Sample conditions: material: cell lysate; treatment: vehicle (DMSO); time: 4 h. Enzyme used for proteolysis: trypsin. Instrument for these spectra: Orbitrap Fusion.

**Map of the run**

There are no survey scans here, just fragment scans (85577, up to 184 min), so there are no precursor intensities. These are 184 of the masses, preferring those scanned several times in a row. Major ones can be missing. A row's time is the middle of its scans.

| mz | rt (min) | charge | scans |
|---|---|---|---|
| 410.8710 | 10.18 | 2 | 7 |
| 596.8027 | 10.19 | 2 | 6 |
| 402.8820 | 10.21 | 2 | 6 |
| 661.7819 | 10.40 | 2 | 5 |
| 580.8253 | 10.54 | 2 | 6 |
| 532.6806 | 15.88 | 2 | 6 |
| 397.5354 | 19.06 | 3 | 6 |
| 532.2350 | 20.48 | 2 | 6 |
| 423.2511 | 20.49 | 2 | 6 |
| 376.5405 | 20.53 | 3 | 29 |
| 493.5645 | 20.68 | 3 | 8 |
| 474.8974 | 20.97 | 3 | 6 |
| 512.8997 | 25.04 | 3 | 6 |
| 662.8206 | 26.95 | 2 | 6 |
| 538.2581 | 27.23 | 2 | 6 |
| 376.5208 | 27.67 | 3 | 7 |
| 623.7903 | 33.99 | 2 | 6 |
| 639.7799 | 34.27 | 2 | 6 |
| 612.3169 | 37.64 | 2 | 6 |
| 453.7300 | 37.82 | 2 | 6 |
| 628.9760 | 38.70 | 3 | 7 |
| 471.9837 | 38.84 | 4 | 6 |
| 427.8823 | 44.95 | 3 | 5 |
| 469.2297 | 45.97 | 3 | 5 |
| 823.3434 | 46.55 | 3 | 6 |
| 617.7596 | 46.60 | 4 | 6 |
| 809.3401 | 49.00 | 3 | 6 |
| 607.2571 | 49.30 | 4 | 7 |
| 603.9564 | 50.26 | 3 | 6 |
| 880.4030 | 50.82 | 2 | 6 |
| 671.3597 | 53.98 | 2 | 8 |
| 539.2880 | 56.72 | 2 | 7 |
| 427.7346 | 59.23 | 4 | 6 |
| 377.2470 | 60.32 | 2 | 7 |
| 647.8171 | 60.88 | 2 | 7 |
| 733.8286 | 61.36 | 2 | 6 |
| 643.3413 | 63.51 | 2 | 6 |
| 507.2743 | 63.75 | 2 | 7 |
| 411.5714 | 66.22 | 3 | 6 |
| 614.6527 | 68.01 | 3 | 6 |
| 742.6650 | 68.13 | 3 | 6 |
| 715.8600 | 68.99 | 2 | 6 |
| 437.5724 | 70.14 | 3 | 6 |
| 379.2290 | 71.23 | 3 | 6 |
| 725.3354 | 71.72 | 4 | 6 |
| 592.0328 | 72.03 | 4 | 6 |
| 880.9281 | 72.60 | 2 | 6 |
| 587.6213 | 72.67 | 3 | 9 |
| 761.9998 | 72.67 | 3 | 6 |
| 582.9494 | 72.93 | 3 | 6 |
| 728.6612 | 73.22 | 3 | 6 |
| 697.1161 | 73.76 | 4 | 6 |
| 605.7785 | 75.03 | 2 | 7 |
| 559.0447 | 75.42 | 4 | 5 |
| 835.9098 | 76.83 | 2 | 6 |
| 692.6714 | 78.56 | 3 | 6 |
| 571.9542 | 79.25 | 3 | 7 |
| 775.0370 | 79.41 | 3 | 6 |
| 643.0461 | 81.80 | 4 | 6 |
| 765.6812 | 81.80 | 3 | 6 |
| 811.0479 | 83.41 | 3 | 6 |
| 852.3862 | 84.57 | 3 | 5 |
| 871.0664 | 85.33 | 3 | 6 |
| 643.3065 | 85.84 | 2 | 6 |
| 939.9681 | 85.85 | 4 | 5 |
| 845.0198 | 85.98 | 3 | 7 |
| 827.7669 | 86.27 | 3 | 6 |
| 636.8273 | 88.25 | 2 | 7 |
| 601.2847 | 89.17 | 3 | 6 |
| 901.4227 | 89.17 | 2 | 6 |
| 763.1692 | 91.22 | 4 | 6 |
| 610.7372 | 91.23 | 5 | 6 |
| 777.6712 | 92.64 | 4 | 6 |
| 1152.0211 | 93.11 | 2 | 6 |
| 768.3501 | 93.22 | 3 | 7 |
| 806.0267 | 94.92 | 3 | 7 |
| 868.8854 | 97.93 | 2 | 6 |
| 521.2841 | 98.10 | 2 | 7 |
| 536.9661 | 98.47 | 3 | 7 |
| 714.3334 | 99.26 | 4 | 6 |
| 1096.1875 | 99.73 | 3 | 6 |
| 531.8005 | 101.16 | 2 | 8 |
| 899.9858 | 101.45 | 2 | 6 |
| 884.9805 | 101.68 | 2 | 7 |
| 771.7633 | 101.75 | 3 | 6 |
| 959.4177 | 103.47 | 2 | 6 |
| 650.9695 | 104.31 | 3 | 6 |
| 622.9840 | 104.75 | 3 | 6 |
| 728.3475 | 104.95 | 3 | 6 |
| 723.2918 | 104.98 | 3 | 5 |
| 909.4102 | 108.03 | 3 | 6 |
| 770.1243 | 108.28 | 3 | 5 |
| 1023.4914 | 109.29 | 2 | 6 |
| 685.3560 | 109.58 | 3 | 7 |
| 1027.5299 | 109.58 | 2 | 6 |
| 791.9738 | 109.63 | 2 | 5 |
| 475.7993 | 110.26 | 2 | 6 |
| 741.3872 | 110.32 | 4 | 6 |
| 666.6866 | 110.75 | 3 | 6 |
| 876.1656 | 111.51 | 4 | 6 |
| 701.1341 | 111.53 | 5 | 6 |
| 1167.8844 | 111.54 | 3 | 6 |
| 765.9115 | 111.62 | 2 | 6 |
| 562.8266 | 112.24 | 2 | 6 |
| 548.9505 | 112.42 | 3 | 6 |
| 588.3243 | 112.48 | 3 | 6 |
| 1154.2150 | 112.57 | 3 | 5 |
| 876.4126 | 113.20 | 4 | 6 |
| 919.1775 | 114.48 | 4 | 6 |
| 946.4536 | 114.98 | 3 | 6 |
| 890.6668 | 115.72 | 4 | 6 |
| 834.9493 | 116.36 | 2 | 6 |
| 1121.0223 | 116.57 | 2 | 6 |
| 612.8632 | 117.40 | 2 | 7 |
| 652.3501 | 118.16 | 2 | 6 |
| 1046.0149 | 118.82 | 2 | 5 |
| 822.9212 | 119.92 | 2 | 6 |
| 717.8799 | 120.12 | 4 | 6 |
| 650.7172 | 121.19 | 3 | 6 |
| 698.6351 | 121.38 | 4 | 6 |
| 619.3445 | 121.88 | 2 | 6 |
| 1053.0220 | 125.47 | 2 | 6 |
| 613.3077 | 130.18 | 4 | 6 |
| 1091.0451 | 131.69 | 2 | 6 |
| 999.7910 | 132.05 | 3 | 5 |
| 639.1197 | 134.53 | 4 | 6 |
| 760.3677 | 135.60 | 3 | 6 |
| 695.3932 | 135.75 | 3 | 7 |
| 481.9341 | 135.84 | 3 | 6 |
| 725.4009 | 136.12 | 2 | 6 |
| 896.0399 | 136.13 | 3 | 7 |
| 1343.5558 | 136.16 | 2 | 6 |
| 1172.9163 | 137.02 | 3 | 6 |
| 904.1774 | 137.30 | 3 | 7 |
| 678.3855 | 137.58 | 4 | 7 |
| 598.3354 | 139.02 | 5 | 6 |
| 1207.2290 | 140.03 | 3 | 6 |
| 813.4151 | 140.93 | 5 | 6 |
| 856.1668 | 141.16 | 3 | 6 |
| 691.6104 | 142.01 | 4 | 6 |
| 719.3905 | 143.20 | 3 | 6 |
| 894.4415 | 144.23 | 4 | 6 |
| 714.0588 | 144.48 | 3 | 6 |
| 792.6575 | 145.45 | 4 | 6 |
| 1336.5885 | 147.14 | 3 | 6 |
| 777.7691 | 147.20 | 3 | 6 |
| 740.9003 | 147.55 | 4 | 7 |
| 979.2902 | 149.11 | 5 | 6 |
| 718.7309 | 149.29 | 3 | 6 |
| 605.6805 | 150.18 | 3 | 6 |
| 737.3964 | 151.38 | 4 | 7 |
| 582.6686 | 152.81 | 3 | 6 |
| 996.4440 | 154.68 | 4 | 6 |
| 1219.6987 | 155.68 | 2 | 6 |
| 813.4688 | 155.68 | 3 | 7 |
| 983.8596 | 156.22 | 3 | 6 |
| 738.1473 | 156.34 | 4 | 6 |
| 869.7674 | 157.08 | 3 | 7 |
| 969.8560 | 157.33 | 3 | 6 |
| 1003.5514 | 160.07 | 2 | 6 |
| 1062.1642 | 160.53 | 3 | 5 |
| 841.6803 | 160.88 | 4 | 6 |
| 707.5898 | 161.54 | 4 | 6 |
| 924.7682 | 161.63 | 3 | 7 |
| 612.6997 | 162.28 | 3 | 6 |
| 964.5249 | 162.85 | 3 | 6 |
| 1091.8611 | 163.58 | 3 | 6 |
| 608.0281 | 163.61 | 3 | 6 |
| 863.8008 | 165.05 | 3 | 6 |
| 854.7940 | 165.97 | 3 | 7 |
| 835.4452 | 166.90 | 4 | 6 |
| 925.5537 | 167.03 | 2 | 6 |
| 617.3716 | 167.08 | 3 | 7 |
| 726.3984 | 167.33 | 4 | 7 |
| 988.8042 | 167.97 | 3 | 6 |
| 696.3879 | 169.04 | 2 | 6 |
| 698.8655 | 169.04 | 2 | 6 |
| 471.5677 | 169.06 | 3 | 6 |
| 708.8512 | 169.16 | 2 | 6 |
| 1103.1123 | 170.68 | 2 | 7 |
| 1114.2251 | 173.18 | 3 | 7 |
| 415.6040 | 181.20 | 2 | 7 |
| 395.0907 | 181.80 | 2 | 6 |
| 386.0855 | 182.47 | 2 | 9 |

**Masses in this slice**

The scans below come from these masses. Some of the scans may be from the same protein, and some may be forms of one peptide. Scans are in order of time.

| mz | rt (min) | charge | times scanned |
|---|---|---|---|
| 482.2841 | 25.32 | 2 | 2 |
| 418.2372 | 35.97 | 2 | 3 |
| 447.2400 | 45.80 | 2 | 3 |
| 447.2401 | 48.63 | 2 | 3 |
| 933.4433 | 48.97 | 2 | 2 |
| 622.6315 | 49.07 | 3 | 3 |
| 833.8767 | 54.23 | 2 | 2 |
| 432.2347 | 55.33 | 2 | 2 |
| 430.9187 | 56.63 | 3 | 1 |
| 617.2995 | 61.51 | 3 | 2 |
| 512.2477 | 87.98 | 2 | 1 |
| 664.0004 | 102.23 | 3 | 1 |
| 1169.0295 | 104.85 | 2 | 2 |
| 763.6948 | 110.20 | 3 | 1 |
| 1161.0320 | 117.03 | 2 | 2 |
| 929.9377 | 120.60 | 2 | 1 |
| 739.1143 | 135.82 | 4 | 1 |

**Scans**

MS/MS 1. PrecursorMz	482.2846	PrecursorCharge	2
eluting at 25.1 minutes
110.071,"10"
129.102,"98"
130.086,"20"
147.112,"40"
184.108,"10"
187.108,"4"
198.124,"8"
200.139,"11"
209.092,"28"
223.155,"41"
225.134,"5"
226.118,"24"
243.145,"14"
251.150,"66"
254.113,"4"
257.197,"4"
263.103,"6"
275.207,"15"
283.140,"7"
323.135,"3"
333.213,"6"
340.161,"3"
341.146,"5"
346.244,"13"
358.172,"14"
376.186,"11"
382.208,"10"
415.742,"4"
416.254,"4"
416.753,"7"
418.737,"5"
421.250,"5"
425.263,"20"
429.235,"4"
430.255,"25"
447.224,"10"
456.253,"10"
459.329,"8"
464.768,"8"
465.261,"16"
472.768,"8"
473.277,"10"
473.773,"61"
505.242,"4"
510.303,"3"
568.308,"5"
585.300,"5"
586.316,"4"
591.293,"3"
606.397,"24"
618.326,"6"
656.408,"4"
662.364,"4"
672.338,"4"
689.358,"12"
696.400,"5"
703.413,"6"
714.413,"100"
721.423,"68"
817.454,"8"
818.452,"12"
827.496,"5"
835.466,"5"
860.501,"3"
Potential peptides: {"NKDFLAKK": "very strong, 99%"}
Fragment matches:
mz,ion
129.102,y1-H2O
130.086,y1-NH3
147.112,y1
200.139,internal AK
225.134,b2-H2O
226.118,b2-NH3
243.145,b2
257.197,y2-H2O
263.103,internal DF
275.207,y2
340.161,b3-H2O
341.146,b3-NH3
346.244,y3
358.172,b3
376.186,internal DFL
416.254,y7-H2O++
416.753,y7-NH3++
425.263,y7++
447.224,internal DFLA
459.329,y4
473.277,precursor-H2O++
473.773,precursor-NH3++
505.242,b4
606.397,y5
618.326,b5
672.338,b6-NH3
689.358,b6
703.413,y6-H2O
721.423,y6
817.454,b7

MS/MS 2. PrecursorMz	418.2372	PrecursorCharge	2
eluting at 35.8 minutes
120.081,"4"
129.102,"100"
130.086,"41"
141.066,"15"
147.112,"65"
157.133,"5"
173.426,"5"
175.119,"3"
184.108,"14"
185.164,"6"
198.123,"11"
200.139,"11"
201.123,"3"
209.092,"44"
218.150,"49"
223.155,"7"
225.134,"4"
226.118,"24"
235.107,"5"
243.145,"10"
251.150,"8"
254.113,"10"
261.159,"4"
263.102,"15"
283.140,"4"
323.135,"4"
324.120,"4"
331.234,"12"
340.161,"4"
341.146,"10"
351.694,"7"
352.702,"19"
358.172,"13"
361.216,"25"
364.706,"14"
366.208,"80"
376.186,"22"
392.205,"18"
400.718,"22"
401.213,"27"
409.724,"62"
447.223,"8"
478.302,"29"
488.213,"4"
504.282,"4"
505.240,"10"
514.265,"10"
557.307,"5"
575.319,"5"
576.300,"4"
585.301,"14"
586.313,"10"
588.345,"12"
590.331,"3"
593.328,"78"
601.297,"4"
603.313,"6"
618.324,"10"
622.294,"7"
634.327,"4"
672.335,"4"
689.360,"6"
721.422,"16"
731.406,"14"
Compared with scan 1, the neutral mass is about 128.09 Da lighter. Shared peaks include that scan's b2, b3, b4, b5, b6 and y1. Shifted by that mass, divided by the ion's charge: scan 1's y3 to 218.150 (y2 here), y4 to 331.234 (y3 here), y5 to 478.302 (y4 here), y6 to 593.328 (y5 here), y7++ to 361.216 (y6++ here).
Potential peptides: {"NKDFLAK": "very strong, 99%"}
Fragment matches:
mz,ion
120.081,immonium F
129.102,y1-H2O
130.086,y1-NH3
147.112,y1
200.139,y2-H2O
201.123,y2-NH3
218.150,y2
225.134,b2-H2O
226.118,b2-NH3
235.107,internal DF-CO
243.145,b2
261.159,internal FL
263.102,internal DF
331.234,y3
340.161,b3-H2O
341.146,b3-NH3
352.702,y6-NH3++
358.172,b3
361.216,y6++
376.186,internal DFL
409.724,precursor-NH3++
447.223,internal DFLA
478.302,y4
488.213,b4-NH3
504.282,internal KDFL
505.240,b4
575.319,y5-H2O
576.300,y5-NH3
590.331,a5
593.328,y5
601.297,b5-NH3
618.324,b5
672.335,b6-NH3
689.360,b6
721.422,y6

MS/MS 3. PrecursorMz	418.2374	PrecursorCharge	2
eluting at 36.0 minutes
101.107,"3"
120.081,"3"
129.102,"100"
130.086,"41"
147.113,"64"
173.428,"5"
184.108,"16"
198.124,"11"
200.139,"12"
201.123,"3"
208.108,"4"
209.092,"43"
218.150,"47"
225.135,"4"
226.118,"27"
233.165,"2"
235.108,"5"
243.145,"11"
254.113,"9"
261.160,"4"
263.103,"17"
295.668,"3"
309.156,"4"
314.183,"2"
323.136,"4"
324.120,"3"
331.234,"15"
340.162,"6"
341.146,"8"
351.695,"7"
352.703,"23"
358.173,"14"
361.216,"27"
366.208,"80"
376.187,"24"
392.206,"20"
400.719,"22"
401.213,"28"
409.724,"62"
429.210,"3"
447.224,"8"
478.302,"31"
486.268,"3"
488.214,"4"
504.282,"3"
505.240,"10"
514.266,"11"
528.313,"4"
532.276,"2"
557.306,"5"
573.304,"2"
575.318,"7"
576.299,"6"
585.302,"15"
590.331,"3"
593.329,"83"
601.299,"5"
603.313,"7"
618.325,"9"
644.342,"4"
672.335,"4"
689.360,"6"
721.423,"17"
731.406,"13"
Same precursor as scan 2 and at about the same time. Shared peaks include that scan's b6, y1, y2, y3, y4, y5, y6 and y6++.
Potential peptides: {"NKDFLAK": "very strong, 99%"}
Fragment matches:
mz,ion
101.107,immonium K
120.081,immonium F
129.102,y1-H2O
130.086,y1-NH3
147.113,y1
200.139,y2-H2O
201.123,y2-NH3
218.150,y2
225.135,b2-H2O
226.118,b2-NH3
233.165,internal FL-CO
235.108,internal DF-CO
243.145,b2
261.160,internal FL
263.103,internal DF
331.234,y3
340.162,b3-H2O
341.146,b3-NH3
352.703,y6-NH3++
358.173,b3
361.216,y6++
376.187,internal DFL
409.724,precursor-NH3++
447.224,internal DFLA
478.302,y4
488.214,b4-NH3
504.282,internal KDFL
505.240,b4
575.318,y5-H2O
576.299,y5-NH3
590.331,a5
593.329,y5
601.299,b5-NH3
618.325,b5
672.335,b6-NH3
689.360,b6
721.423,y6

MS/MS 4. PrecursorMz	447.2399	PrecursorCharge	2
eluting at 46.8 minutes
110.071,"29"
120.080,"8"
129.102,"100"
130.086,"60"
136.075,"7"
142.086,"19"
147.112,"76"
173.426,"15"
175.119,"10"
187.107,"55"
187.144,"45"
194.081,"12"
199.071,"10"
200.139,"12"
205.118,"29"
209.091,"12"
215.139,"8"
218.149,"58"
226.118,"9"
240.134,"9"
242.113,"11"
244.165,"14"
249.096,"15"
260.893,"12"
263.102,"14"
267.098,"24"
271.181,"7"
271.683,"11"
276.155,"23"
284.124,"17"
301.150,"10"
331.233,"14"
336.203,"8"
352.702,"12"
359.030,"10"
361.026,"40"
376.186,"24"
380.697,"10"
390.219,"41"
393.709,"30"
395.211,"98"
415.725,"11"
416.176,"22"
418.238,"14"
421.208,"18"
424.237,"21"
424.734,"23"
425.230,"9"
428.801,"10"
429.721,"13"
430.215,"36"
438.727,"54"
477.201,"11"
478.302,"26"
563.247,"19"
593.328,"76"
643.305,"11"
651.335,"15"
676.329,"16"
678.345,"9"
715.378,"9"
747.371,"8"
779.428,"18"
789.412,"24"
Relative to scan 3, this peptide measures about 58.00 Da heavier. Recurring here: scan 3's y1, y2, y3, y4 and y5. Moved by the same mass: that scan's b2 to 301.150, b3 to 416.176, b4 to 563.247, b5 to 676.329, b6 to 747.371.
Potential peptides: {"NK[Carboxymethyl]DFLAK": "moderate, 75%"}
Fragment matches:
mz,ion
120.080,immonium F
129.102,y1-H2O
130.086,y1-NH3
147.112,y1
200.139,y2-H2O
218.149,y2
284.124,b2-NH3
301.150,b2
331.233,y3
376.186,internal DFL
390.219,y6++
416.176,b3
438.727,precursor-NH3++
478.302,y4
563.247,b4
593.328,y5
676.329,b5
747.371,b6
779.428,y6

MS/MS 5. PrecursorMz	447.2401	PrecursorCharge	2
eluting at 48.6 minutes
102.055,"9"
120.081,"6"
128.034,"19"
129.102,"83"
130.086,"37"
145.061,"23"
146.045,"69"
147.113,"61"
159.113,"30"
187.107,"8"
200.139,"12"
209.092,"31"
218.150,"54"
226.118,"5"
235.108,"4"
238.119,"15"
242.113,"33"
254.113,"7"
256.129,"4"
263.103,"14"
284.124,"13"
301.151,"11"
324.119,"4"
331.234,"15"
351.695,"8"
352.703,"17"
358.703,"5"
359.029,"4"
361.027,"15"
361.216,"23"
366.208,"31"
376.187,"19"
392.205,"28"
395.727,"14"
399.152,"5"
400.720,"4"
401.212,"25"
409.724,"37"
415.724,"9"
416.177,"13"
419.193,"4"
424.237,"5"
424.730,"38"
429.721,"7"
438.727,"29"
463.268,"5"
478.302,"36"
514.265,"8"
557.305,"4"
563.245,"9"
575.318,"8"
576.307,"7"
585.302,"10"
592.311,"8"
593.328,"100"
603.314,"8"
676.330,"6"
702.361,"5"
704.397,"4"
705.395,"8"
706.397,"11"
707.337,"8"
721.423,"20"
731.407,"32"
Potential peptides: not identified

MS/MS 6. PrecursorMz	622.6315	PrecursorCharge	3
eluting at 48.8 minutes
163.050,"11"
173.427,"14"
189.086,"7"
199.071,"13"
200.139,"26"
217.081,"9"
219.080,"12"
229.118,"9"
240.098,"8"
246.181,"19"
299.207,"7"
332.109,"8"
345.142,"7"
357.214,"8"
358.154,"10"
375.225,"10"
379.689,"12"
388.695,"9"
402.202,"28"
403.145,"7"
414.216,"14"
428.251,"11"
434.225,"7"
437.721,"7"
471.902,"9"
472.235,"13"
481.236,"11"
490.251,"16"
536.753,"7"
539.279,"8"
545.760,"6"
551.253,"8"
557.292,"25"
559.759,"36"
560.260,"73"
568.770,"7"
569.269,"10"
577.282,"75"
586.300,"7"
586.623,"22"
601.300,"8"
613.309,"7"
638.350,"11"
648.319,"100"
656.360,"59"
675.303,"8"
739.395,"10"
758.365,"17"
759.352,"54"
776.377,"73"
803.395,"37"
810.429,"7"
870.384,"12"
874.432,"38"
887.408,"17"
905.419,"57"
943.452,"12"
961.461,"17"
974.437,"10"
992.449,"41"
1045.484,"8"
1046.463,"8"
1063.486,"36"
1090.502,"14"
Potential peptides: {"AKVEEVM[Oxidation]ASEQASDEVK": "very strong, 99%"}
Fragment matches:
mz,ion
189.086,internal SE-CO
199.071,internal SE-H2O
200.139,b2
217.081,internal SE
219.080,internal M[Oxidation]A
229.118,internal VE
246.181,y2
299.207,b3
332.109,internal SDE
345.142,internal SEQ
357.214,y3-H2O
375.225,y3
379.689,y7-H2O++
388.695,y7++
402.202,b7++
403.145,internal ASDE
428.251,b4
437.721,b8++
472.235,y4-H2O
481.236,b9++
490.251,y4
536.753,b10-H2O++
539.279,b5-H2O
545.760,b10++
557.292,b5
560.260,y5-NH3
577.282,y5
601.300,precursor-CH4SO+++
638.350,b6-H2O
648.319,y6
656.360,b6
739.395,b7-CH4SO
758.365,y7-H2O
759.352,y7-NH3
776.377,y7
803.395,b7
874.432,b8
887.408,y8-H2O
905.419,y8
943.452,b9-H2O
961.461,b9
974.437,y9-H2O
992.449,y9
1045.484,y10-H2O
1046.463,y10-NH3
1063.486,y10
1090.502,b10

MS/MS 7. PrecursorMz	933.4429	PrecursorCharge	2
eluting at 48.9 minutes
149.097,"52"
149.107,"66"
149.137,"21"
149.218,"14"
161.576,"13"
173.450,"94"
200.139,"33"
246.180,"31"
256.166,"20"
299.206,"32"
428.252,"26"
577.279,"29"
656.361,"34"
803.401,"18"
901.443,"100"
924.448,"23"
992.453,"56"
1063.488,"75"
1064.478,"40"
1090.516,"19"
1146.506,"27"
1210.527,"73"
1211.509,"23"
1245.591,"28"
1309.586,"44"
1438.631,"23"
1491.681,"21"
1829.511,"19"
Same neutral mass as scan 6, at another charge and at about the same time. Recurring here: scan 6's b4, b6, b7, b10, y2, y5, y9 and y10.
Potential peptides: {"AKVEEVM[Oxidation]ASEQASDEVK": "very strong, 99%"}
Fragment matches:
mz,ion
200.139,b2
246.180,y2
299.206,b3
428.252,b4
577.279,y5
656.361,b6
803.401,b7
901.443,precursor-CH4SO++
924.448,precursor-H2O++
992.453,y9
1063.488,y10
1090.516,b10
1210.527,y11
1245.591,y12-CH4SO
1309.586,y12
1438.631,y13
1491.681,b14

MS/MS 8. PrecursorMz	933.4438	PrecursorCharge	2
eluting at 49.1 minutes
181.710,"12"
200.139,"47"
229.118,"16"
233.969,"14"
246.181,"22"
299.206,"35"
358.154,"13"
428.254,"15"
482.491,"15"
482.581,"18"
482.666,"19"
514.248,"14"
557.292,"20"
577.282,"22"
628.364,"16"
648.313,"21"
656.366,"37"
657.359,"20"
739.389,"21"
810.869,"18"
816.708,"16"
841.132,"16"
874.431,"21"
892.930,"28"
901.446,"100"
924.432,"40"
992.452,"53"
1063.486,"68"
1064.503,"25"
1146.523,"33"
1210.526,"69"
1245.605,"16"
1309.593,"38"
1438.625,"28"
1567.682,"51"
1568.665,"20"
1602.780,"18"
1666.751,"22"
Same neutral mass as scan 6, at another charge and at about the same time. Shared peaks include scan 6's b5, b6, b8, y2, y5, y6, y9 and y10.
Potential peptides: {"AKVEEVM[Oxidation]ASEQASDEVK": "very strong, 99%"}
Fragment matches:
mz,ion
200.139,b2
229.118,internal VE
246.181,y2
299.206,b3
428.254,b4
557.292,b5
577.282,y5
628.364,a6
648.313,y6
656.366,b6
810.869,b15++
874.431,b8
901.446,precursor-CH4SO++
924.432,precursor-H2O++
992.452,y9
1063.486,y10
1146.523,y11-CH4SO
1210.526,y11
1309.593,y12
1438.625,y13
1567.682,y14
1666.751,y15

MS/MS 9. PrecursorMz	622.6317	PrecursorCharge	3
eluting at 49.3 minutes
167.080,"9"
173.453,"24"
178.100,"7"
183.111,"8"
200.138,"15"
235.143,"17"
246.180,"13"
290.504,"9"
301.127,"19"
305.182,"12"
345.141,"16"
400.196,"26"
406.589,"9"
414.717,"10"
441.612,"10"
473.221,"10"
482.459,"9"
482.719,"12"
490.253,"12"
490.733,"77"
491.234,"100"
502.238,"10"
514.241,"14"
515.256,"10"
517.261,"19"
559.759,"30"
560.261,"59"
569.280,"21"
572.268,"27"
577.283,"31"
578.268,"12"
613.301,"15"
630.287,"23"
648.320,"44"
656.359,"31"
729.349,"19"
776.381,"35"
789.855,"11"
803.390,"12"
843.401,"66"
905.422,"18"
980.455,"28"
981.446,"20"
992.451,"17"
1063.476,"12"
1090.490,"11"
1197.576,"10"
The same neutral mass as scan 8, at another charge and at about the same time. Recurring here: scan 8's b2, b6, y2, y5, y6, y9 and y10.
Potential peptides: {"AKVEEVM[Oxidation]ASEQASDEVK": "very strong, 99%"}
Fragment matches:
mz,ion
183.111,b2-NH3
200.138,b2
246.180,y2
345.141,internal SEQ
473.221,y4-NH3
490.253,y4
560.261,y5-NH3
577.283,y5
648.320,y6
656.359,b6
776.381,y7
803.390,b7
905.422,y8
992.451,y9
1063.476,y10
1090.490,b10

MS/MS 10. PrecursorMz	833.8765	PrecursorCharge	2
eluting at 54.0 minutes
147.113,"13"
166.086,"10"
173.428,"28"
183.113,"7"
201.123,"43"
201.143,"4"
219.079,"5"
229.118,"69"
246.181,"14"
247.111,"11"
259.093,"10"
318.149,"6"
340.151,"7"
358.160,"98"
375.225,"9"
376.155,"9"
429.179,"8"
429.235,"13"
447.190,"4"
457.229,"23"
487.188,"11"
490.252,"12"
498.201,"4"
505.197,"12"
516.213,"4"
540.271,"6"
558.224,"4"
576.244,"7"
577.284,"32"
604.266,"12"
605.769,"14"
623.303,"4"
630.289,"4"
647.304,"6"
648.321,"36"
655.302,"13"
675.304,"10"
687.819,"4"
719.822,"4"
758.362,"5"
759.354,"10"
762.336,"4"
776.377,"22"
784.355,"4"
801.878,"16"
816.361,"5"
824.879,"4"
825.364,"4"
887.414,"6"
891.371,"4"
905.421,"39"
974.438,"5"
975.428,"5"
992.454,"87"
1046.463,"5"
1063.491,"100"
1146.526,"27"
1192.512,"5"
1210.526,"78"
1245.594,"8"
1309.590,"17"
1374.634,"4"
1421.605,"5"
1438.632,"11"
Relative to scan 7, this peptide measures about 199.13 Da lighter. Shared peaks include scan 7's y2, y5, y9, y10, y11, y12 and y13. Moved by the same mass: scan 7's b4 to 229.118 (b2 here), b6 to 457.229 (b4 here), b7 to 604.266 (b5 here), b10 to 891.371 (b8 here).
Potential peptides: {"VEEVM[Oxidation]ASEQASDEVK": "very strong, 99%"}
Fragment matches:
mz,ion
147.113,y1
201.123,a2
219.079,internal M[Oxidation]A
229.118,b2
246.181,y2
247.111,internal VM[Oxidation]
259.093,internal EE
318.149,internal VM[Oxidation]A
340.151,b3-H2O
358.160,b3
375.225,y3
376.155,internal EVM[Oxidation]
429.235,a4
447.190,internal EVM[Oxidation]A
457.229,b4
490.252,y4
505.197,internal EEVM[Oxidation]
540.271,b5-CH4SO
577.284,y5
604.266,b5
605.769,y11++
623.303,y12-CH4SO++
647.304,a6
648.321,y6
655.302,y12++
675.304,b6
687.819,y13-CH4SO++
719.822,y13++
758.362,y7-H2O
759.354,y7-NH3
762.336,b7
776.377,y7
801.878,precursor-CH4SO++
824.879,precursor-H2O++
825.364,precursor-NH3++
887.414,y8-H2O
891.371,b8
905.421,y8
974.438,y9-H2O
975.428,y9-NH3
992.454,y9
1046.463,y10-NH3
1063.491,y10
1146.526,y11-CH4SO
1192.512,y11-H2O
1210.526,y11
1245.594,y12-CH4SO
1309.590,y12
1374.634,y13-CH4SO
1421.605,y13-NH3
1438.632,y13

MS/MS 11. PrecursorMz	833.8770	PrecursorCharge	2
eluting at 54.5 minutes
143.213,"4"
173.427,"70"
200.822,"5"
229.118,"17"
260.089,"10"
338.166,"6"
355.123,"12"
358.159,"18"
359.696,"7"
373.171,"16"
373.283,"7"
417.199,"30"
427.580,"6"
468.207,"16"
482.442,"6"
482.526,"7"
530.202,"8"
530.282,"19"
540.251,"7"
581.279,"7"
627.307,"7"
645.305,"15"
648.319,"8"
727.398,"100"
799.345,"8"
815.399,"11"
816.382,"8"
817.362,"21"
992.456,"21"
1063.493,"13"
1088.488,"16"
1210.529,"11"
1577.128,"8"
The same precursor as scan 10 and at about the same time. Shared peaks include that scan's b2, b3, y6, y9, y10 and y11.
Potential peptides: {"VEEVM[Oxidation]ASEQASDEVK": "strong, 90%"}
Fragment matches:
mz,ion
229.118,b2
358.159,b3
648.319,y6
992.456,y9
1063.493,y10
1210.529,y11

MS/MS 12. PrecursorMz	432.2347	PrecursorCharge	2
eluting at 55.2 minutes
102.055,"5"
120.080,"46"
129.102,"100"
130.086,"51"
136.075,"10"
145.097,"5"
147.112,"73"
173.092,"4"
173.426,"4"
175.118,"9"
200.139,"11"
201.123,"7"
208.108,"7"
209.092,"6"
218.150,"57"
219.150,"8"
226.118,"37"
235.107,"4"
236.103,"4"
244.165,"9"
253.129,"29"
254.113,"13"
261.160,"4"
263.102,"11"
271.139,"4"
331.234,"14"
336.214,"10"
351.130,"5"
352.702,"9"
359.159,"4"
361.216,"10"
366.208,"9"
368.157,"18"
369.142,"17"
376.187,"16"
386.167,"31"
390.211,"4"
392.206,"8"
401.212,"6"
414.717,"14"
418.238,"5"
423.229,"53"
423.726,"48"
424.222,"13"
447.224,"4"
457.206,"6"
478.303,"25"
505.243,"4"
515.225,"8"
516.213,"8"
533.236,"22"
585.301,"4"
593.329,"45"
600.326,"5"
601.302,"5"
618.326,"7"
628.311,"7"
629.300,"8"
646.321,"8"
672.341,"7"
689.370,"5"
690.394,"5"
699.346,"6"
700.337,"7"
Relative to scan 3, this peptide measures about 27.99 Da heavier. The peaks in common include that scan's y1, y2, y3, y4, y5 and y6++. Moved by the same mass: scan 3's b2 to 271.139, b3 to 386.167, b4 to 533.236, b5 to 646.321.
Potential peptides: {"[Formyl]-NKDFLAK": "strong, 90%"}
Fragment matches:
mz,ion
120.080,immonium F
129.102,y1-H2O
130.086,y1-NH3
147.112,y1
200.139,y2-H2O
201.123,y2-NH3
218.150,y2
235.107,internal DF-CO
253.129,b2-H2O
254.113,b2-NH3
261.160,internal FL
263.102,internal DF
271.139,b2
331.234,y3
352.702,y6-NH3++
361.216,y6++
368.157,b3-H2O
369.142,b3-NH3
376.187,internal DFL
386.167,b3
423.229,precursor-H2O++
423.726,precursor-NH3++
447.224,internal DFLA
478.303,y4
505.243,a4
515.225,b4-H2O
516.213,b4-NH3
533.236,b4
593.329,y5
618.326,a5
628.311,b5-H2O
646.321,b5
699.346,b6-H2O

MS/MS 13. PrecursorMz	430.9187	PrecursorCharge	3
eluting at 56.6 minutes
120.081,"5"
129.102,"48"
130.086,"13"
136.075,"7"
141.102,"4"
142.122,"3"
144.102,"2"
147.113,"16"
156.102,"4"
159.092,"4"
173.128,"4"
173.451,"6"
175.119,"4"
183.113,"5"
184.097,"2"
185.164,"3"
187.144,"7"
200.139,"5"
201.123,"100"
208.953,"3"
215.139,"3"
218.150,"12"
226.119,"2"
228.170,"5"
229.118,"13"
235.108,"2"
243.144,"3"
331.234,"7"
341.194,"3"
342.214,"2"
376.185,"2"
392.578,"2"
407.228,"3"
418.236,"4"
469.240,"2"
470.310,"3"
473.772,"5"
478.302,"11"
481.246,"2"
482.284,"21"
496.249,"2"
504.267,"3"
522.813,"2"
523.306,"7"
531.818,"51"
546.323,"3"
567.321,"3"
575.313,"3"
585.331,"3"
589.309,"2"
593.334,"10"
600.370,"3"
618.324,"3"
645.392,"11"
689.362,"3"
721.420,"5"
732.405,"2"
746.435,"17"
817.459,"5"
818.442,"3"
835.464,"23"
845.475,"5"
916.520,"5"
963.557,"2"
Compared with scan 3, this peptide measures about 455.27 Da heavier. The peaks in common include scan 3's y1, y2, y3, y4, y5 and y6.
Potential peptides: {"DIVKNKDFLAK": "very strong, 99%"}
Fragment matches:
mz,ion
120.081,immonium F
129.102,y1-H2O
130.086,y1-NH3
147.113,y1
200.139,y2-H2O
201.123,a2
218.150,y2
228.170,internal VK
229.118,b2
243.144,internal KN
331.234,y3
342.214,internal VKN
376.185,internal DFL
392.578,y10+++
407.228,b7++
418.236,y7++
470.310,internal VKNK
473.772,y8-NH3++
478.302,y4
482.284,y8++
522.813,y9-H2O++
523.306,y9-NH3++
531.818,y9++
575.313,y5-H2O
593.334,y5
721.420,y6
817.459,y7-H2O
818.442,y7-NH3
835.464,y7
963.557,y8

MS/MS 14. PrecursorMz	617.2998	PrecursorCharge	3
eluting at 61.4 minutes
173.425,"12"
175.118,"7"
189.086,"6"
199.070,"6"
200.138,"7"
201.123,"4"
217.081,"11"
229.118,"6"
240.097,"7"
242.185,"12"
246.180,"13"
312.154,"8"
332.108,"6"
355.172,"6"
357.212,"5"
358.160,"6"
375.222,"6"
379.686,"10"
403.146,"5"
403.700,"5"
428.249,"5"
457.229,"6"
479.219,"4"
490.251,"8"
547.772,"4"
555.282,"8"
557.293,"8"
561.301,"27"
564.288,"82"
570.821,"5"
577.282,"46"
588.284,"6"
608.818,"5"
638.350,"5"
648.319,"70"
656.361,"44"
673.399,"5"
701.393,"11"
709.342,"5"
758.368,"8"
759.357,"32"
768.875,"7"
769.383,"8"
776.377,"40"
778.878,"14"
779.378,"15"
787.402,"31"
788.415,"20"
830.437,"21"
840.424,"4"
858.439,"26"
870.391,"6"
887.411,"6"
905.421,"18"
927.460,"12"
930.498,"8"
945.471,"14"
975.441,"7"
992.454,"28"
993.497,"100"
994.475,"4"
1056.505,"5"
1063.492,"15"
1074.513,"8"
Relative to scan 7, this peptide measures about 15.99 Da lighter. Recurring here: scan 7's b2, b4, b6, y2, y5, y9 and y10. Shifted by that mass: scan 7's b7 to 787.402, b10 to 1074.513.
Potential peptides: {"AKVEEVMASEQASDEVK": "very strong, 99%"}
Fragment matches:
mz,ion
189.086,internal SE-CO
199.070,internal SE-H2O
200.138,b2
201.123,internal VE-CO
217.081,internal SE
229.118,internal VE
246.180,y2
332.108,internal SDE
357.212,y3-H2O
358.160,internal VEE
375.222,y3
379.686,y7-H2O++
403.146,internal ASDE
428.249,b4
457.229,internal VEEV
490.251,y4
557.293,b5
577.282,y5
638.350,b6-H2O
648.319,y6
656.361,b6
758.368,y7-H2O
759.357,y7-NH3
776.377,y7
787.402,b7
840.424,b8-H2O
858.439,b8
887.411,y8-H2O
905.421,y8
927.460,b9-H2O
945.471,b9
992.454,y9
1056.505,b10-H2O
1063.492,y10
1074.513,b10

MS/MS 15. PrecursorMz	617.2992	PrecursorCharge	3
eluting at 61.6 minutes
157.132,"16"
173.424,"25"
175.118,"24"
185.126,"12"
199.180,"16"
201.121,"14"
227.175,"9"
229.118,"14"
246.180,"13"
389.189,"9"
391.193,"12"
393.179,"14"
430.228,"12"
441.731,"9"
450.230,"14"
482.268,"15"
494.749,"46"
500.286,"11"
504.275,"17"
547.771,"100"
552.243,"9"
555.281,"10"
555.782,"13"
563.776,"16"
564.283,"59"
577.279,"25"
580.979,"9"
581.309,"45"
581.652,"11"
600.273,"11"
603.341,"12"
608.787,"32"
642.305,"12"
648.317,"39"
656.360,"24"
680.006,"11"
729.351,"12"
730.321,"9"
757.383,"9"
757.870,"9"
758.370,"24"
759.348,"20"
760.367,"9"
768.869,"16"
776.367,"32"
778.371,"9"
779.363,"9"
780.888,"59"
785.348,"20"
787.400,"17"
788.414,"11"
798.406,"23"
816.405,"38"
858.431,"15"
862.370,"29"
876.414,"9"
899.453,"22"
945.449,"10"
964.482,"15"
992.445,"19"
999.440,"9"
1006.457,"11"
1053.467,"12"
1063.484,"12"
The same precursor as scan 14 and at about the same time. Recurring here: scan 14's b7, b8, y2, y5, y6, y7, y9 and y10.
Potential peptides: {"AKVEEVMASEQASDEVK": "strong, 90%"}
Fragment matches:
mz,ion
246.180,y2
577.279,y5
648.317,y6
656.360,b6
758.370,y7-H2O
759.348,y7-NH3
776.367,y7
787.400,b7
858.431,b8
992.445,y9
1063.484,y10

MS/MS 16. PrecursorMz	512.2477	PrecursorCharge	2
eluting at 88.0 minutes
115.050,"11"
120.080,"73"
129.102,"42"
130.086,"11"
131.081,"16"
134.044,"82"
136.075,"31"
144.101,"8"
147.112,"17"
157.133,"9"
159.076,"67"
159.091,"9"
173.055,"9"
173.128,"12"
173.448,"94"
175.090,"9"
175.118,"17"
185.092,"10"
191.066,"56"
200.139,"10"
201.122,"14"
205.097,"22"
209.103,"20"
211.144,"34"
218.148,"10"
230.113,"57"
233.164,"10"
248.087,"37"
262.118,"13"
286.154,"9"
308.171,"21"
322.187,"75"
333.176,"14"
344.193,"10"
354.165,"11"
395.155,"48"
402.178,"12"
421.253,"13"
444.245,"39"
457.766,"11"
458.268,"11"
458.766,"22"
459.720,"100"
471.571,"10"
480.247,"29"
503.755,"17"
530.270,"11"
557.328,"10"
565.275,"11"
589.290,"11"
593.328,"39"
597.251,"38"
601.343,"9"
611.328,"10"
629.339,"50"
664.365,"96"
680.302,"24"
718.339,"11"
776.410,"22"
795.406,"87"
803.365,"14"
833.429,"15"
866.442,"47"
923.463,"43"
Potential peptides: {"KSQWVFGGD": "very strong, 99%"}
Fragment matches:
mz,ion
120.080,immonium F
134.044,y1
159.091,immonium W
173.055,y2-H2O
191.066,y2
248.087,y3
262.118,internal FGG
344.193,b3
395.155,y4
402.178,internal SQW
530.270,b4
601.343,a5
611.328,b5-H2O
629.339,b5
680.302,y6
776.410,b6
833.429,b7

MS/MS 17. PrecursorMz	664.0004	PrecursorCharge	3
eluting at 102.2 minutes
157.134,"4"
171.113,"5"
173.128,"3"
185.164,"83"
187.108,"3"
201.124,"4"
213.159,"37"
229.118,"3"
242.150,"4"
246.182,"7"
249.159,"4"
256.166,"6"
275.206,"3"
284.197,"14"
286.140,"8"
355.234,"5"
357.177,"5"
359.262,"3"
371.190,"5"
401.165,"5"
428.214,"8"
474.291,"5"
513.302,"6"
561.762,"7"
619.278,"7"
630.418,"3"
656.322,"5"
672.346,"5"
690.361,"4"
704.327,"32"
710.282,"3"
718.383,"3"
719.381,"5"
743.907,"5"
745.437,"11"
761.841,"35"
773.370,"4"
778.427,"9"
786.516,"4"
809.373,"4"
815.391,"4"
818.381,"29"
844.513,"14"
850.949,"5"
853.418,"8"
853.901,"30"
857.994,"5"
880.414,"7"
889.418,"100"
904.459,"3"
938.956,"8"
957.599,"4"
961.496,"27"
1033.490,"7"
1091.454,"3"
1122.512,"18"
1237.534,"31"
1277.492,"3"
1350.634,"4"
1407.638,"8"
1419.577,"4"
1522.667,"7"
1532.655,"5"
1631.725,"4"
Potential peptides: {"LVAALDGIDC[+58.0055]PTC[+58.0055]KDIVK": "strong, 90%"}
Fragment matches:
mz,ion
171.113,internal VA
185.164,a2
201.124,internal LD-CO
213.159,b2
229.118,internal LD
242.150,internal VAA
246.182,y2
256.166,internal AAL
284.197,b3
286.140,internal LDG
355.234,b4
357.177,internal ALDG
359.262,y3
371.190,internal AALD
401.165,internal DGID
474.291,y4
561.762,y9++
619.278,y10++
704.327,y12++
761.841,y13++
809.373,y14-H2O++
818.381,y14++
853.901,y15++
880.414,y16-H2O++
889.418,y16++
938.956,y17++
961.496,y8
1122.512,y9
1237.534,y10
1350.634,y11
1407.638,y12
1522.667,y13
1631.725,b15

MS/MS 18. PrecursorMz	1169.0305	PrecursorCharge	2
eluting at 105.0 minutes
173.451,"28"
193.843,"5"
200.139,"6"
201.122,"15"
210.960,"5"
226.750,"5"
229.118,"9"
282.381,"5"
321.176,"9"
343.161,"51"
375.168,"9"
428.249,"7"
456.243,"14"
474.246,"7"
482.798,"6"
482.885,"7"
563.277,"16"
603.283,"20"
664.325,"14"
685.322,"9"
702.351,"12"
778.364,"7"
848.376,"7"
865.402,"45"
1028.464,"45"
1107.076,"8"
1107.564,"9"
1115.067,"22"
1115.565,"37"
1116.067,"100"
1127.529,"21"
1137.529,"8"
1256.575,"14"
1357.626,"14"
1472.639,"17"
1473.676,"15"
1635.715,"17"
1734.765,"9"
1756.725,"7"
Potential peptides: {"DINIM[Oxidation]VYDTEVYSNTGGQSSK": "very strong, 99%"}
Fragment matches:
mz,ion
201.122,a2
229.118,b2
321.176,y3
343.161,b3
375.168,internal NIM[Oxidation]
428.249,a4
456.243,b4
563.277,y6
603.283,b5
664.325,y7
685.322,b6-NH3
702.351,b6
778.364,y8
848.376,b7-NH3
865.402,b7
1028.464,y10
1127.529,y11
1256.575,y12
1357.626,y13
1472.639,b12
1635.715,y15
1734.765,y16

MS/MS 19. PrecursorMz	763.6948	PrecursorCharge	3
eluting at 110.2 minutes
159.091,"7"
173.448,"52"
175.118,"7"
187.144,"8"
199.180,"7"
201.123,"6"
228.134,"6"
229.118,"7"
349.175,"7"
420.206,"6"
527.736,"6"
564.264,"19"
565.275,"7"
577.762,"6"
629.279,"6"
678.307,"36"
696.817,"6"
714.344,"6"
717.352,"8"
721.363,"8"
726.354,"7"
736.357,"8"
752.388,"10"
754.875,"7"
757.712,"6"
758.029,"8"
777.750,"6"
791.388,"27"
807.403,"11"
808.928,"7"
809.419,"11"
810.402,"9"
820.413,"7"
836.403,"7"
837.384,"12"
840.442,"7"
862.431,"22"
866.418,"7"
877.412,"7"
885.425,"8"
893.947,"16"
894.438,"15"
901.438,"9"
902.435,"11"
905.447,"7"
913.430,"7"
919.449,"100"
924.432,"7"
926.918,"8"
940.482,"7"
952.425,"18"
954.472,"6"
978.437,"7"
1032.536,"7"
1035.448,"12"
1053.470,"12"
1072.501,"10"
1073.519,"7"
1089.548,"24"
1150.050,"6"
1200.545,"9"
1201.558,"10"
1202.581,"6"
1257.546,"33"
Potential peptides: {"AAC[+58.0055]KEYLDTFGIGALNGSASDK": "strong, 90%"}
Fragment matches:
mz,ion
201.123,internal LD-CO
228.134,internal LN
229.118,internal LD
349.175,y3
420.206,y4
564.264,y6
629.279,b11++
678.307,y7
758.029,precursor-NH3+++
791.388,y8
837.384,b7
862.431,y9
901.438,y10-H2O
902.435,y10-NH3
919.449,y10
926.918,b18-NH3++
952.425,b8
1032.536,y11
1035.448,b9-H2O
1053.470,b9
1089.548,y12
1200.545,b10
1201.558,b10 isotope
1257.546,b11

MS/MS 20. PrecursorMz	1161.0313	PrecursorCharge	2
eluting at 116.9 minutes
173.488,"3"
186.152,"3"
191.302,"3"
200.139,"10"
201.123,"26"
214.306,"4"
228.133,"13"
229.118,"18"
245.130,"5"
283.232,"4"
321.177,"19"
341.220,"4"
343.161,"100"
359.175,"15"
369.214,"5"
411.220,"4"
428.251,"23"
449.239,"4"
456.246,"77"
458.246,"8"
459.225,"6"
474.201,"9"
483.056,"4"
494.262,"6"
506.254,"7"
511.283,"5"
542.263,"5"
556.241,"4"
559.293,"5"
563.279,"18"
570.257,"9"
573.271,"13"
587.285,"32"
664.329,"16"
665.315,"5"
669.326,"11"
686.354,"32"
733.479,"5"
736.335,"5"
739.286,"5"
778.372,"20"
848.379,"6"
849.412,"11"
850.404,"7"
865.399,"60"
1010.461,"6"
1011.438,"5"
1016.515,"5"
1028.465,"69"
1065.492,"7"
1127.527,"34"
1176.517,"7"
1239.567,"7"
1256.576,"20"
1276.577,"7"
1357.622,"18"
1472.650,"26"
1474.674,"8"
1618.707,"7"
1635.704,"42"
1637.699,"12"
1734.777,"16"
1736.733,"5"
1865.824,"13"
Relative to scan 18, this peptide measures about 16.00 Da lighter. Recurring here: that scan's y7, y8, y10, y11, y12, y13, y15 and y16. Moved by the same mass: that scan's b5 to 587.285, b6 to 686.354, b7 to 849.412.
Potential peptides: {"DINIMVYDTEVYSNTGGQSSK": "very strong, 99%"}
Fragment matches:
mz,ion
200.139,internal IN-CO
201.123,a2
228.133,internal IN
229.118,b2
245.130,internal IM
321.177,y3
341.220,internal INI
343.161,b3
359.175,internal NIM
428.251,a4
449.239,y4
456.246,b4
458.246,internal NIMV
506.254,y5
559.293,a5
563.279,y6
570.257,b5-NH3
587.285,b5
664.329,y7
669.326,b6-NH3
686.354,b6
778.372,y8
848.379,y9-NH3
849.412,b7
865.399,y9
1010.461,y10-H2O
1011.438,y10-NH3
1028.465,y10
1065.492,b9
1127.527,y11
1176.517,b10-H2O
1256.576,y12
1276.577,b11-NH3
1357.622,y13
1472.650,y14
1635.704,y15
1734.777,y16
1865.824,y17

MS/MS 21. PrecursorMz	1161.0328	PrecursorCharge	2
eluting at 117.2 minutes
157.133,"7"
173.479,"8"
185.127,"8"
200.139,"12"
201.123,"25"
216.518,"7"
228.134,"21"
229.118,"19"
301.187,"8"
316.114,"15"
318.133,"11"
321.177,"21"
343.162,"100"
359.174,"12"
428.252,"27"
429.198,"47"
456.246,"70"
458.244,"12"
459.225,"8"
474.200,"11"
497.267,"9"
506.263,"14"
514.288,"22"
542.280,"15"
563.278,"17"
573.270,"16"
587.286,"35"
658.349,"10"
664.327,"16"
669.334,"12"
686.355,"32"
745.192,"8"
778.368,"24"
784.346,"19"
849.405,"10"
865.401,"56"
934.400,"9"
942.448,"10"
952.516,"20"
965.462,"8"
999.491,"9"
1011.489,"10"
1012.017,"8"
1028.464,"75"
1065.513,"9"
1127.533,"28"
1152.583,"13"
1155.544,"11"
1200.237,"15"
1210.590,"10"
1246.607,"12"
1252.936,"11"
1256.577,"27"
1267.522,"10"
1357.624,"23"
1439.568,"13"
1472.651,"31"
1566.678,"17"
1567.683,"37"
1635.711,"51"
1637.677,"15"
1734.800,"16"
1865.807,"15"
The same precursor as scan 20 and at about the same time. Recurring here: scan 20's y9, y10, y11, y12, y13, y14, y15 and y17.
Potential peptides: {"DINIMVYDTEVYSNTGGQSSK": "very strong, 99%"}
Fragment matches:
mz,ion
200.139,internal IN-CO
201.123,a2
228.134,internal IN
229.118,b2
321.177,y3
343.162,b3
359.174,internal NIM
428.252,a4
456.246,b4
458.244,internal NIMV
563.278,y6
587.286,b5
664.327,y7
669.334,b6-NH3
686.355,b6
778.368,y8
865.401,y9
1028.464,y10
1127.533,y11
1256.577,y12
1357.624,y13
1472.651,y14
1635.711,y15
1865.807,y17

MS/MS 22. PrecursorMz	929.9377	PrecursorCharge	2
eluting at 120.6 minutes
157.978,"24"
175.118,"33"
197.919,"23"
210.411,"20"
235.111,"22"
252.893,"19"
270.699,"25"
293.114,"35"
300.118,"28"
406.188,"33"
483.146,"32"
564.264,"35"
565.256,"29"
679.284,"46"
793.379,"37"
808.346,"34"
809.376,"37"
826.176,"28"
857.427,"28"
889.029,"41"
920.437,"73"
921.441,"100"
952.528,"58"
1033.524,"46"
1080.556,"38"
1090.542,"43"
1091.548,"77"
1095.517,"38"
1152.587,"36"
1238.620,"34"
Potential peptides: {"EYLDTFGIGALN[Deamidated]GSASDK": "strong, 85%"}
Fragment matches:
mz,ion
293.114,b2
564.264,y6
920.437,y10
1033.524,y11
1090.542,y12

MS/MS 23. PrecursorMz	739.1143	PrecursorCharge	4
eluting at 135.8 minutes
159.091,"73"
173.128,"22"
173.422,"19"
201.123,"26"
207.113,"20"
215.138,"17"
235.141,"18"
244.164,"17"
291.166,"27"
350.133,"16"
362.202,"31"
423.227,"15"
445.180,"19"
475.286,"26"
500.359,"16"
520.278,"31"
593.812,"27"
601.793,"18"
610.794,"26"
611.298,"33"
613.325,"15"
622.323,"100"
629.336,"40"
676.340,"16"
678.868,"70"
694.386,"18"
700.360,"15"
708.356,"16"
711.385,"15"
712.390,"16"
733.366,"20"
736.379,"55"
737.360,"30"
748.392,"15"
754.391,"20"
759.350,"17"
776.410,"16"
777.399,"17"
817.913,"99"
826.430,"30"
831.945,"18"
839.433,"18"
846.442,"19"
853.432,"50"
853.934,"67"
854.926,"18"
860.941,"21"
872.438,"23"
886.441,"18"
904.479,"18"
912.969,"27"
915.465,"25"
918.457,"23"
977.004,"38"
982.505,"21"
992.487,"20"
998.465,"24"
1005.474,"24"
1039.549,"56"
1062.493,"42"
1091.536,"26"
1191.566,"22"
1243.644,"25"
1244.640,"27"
Potential peptides: {"KSQWVFGGDGWAYDIGFGGVDHVLASGK": "very strong, 99%"}
Fragment matches:
mz,ion
159.091,immonium W
291.166,y3
350.133,internal AYD
362.202,y4
475.286,y5
520.278,y11++
593.812,y12++
613.325,y13-H2O++
622.323,y13++
629.336,b5
678.868,y14++
694.386,y7-NH3
736.379,y15++
776.410,b6
817.913,y16++
826.430,y8
853.432,y17++
853.934,y17++ isotope
872.438,b8-H2O
1005.474,b9
1039.549,y11
1062.493,b10
1243.644,y13
1244.640,y13 isotope

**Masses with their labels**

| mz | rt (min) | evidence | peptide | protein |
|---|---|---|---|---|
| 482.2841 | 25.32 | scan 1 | NKDFLAKK | nifJ |
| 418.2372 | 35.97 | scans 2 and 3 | NKDFLAK | nifJ |
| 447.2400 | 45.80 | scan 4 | NK[Carboxymethyl]DFLAK (uncertain) | nifJ, if the peptide is right |
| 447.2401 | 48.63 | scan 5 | unknown | - |
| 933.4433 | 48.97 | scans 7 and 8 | AKVEEVM[Oxidation]ASEQASDEVK | nifJ |
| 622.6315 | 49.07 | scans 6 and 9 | AKVEEVM[Oxidation]ASEQASDEVK | nifJ |
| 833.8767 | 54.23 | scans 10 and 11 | VEEVM[Oxidation]ASEQASDEVK | nifJ |
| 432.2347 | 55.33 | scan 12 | [Formyl]-NKDFLAK | nifJ |
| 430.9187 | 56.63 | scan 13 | DIVKNKDFLAK | nifJ |
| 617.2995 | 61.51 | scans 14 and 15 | AKVEEVMASEQASDEVK | nifJ |
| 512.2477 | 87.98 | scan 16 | KSQWVFGGD | nifJ |
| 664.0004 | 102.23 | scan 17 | LVAALDGIDC[+58.0055]PTC[+58.0055]KDIVK | nifJ |
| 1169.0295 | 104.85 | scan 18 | DINIM[Oxidation]VYDTEVYSNTGGQSSK | nifJ |
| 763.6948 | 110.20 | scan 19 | AAC[+58.0055]KEYLDTFGIGALNGSASDK | nifJ |
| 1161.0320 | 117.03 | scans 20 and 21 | DINIMVYDTEVYSNTGGQSSK | nifJ |
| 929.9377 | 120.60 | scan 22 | EYLDTFGIGALN[Deamidated]GSASDK | nifJ |
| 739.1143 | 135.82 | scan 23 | KSQWVFGGDGWAYDIGFGGVDHVLASGK | nifJ |

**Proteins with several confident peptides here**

- Scans 1, 2, 3, 6, 7, 8, 9, 10, 11, 12, 13, 14, 15, 16, 17, 18, 19, 20, 21, 22 and 23: 11 peptides of Pyruvate:ferredoxin oxidoreductase (nifJ, A0A3E2VL12, Enterocloster citroniae). These scans cover residues 899-1011 of its 1178 residues. Scan 4 may belong here too.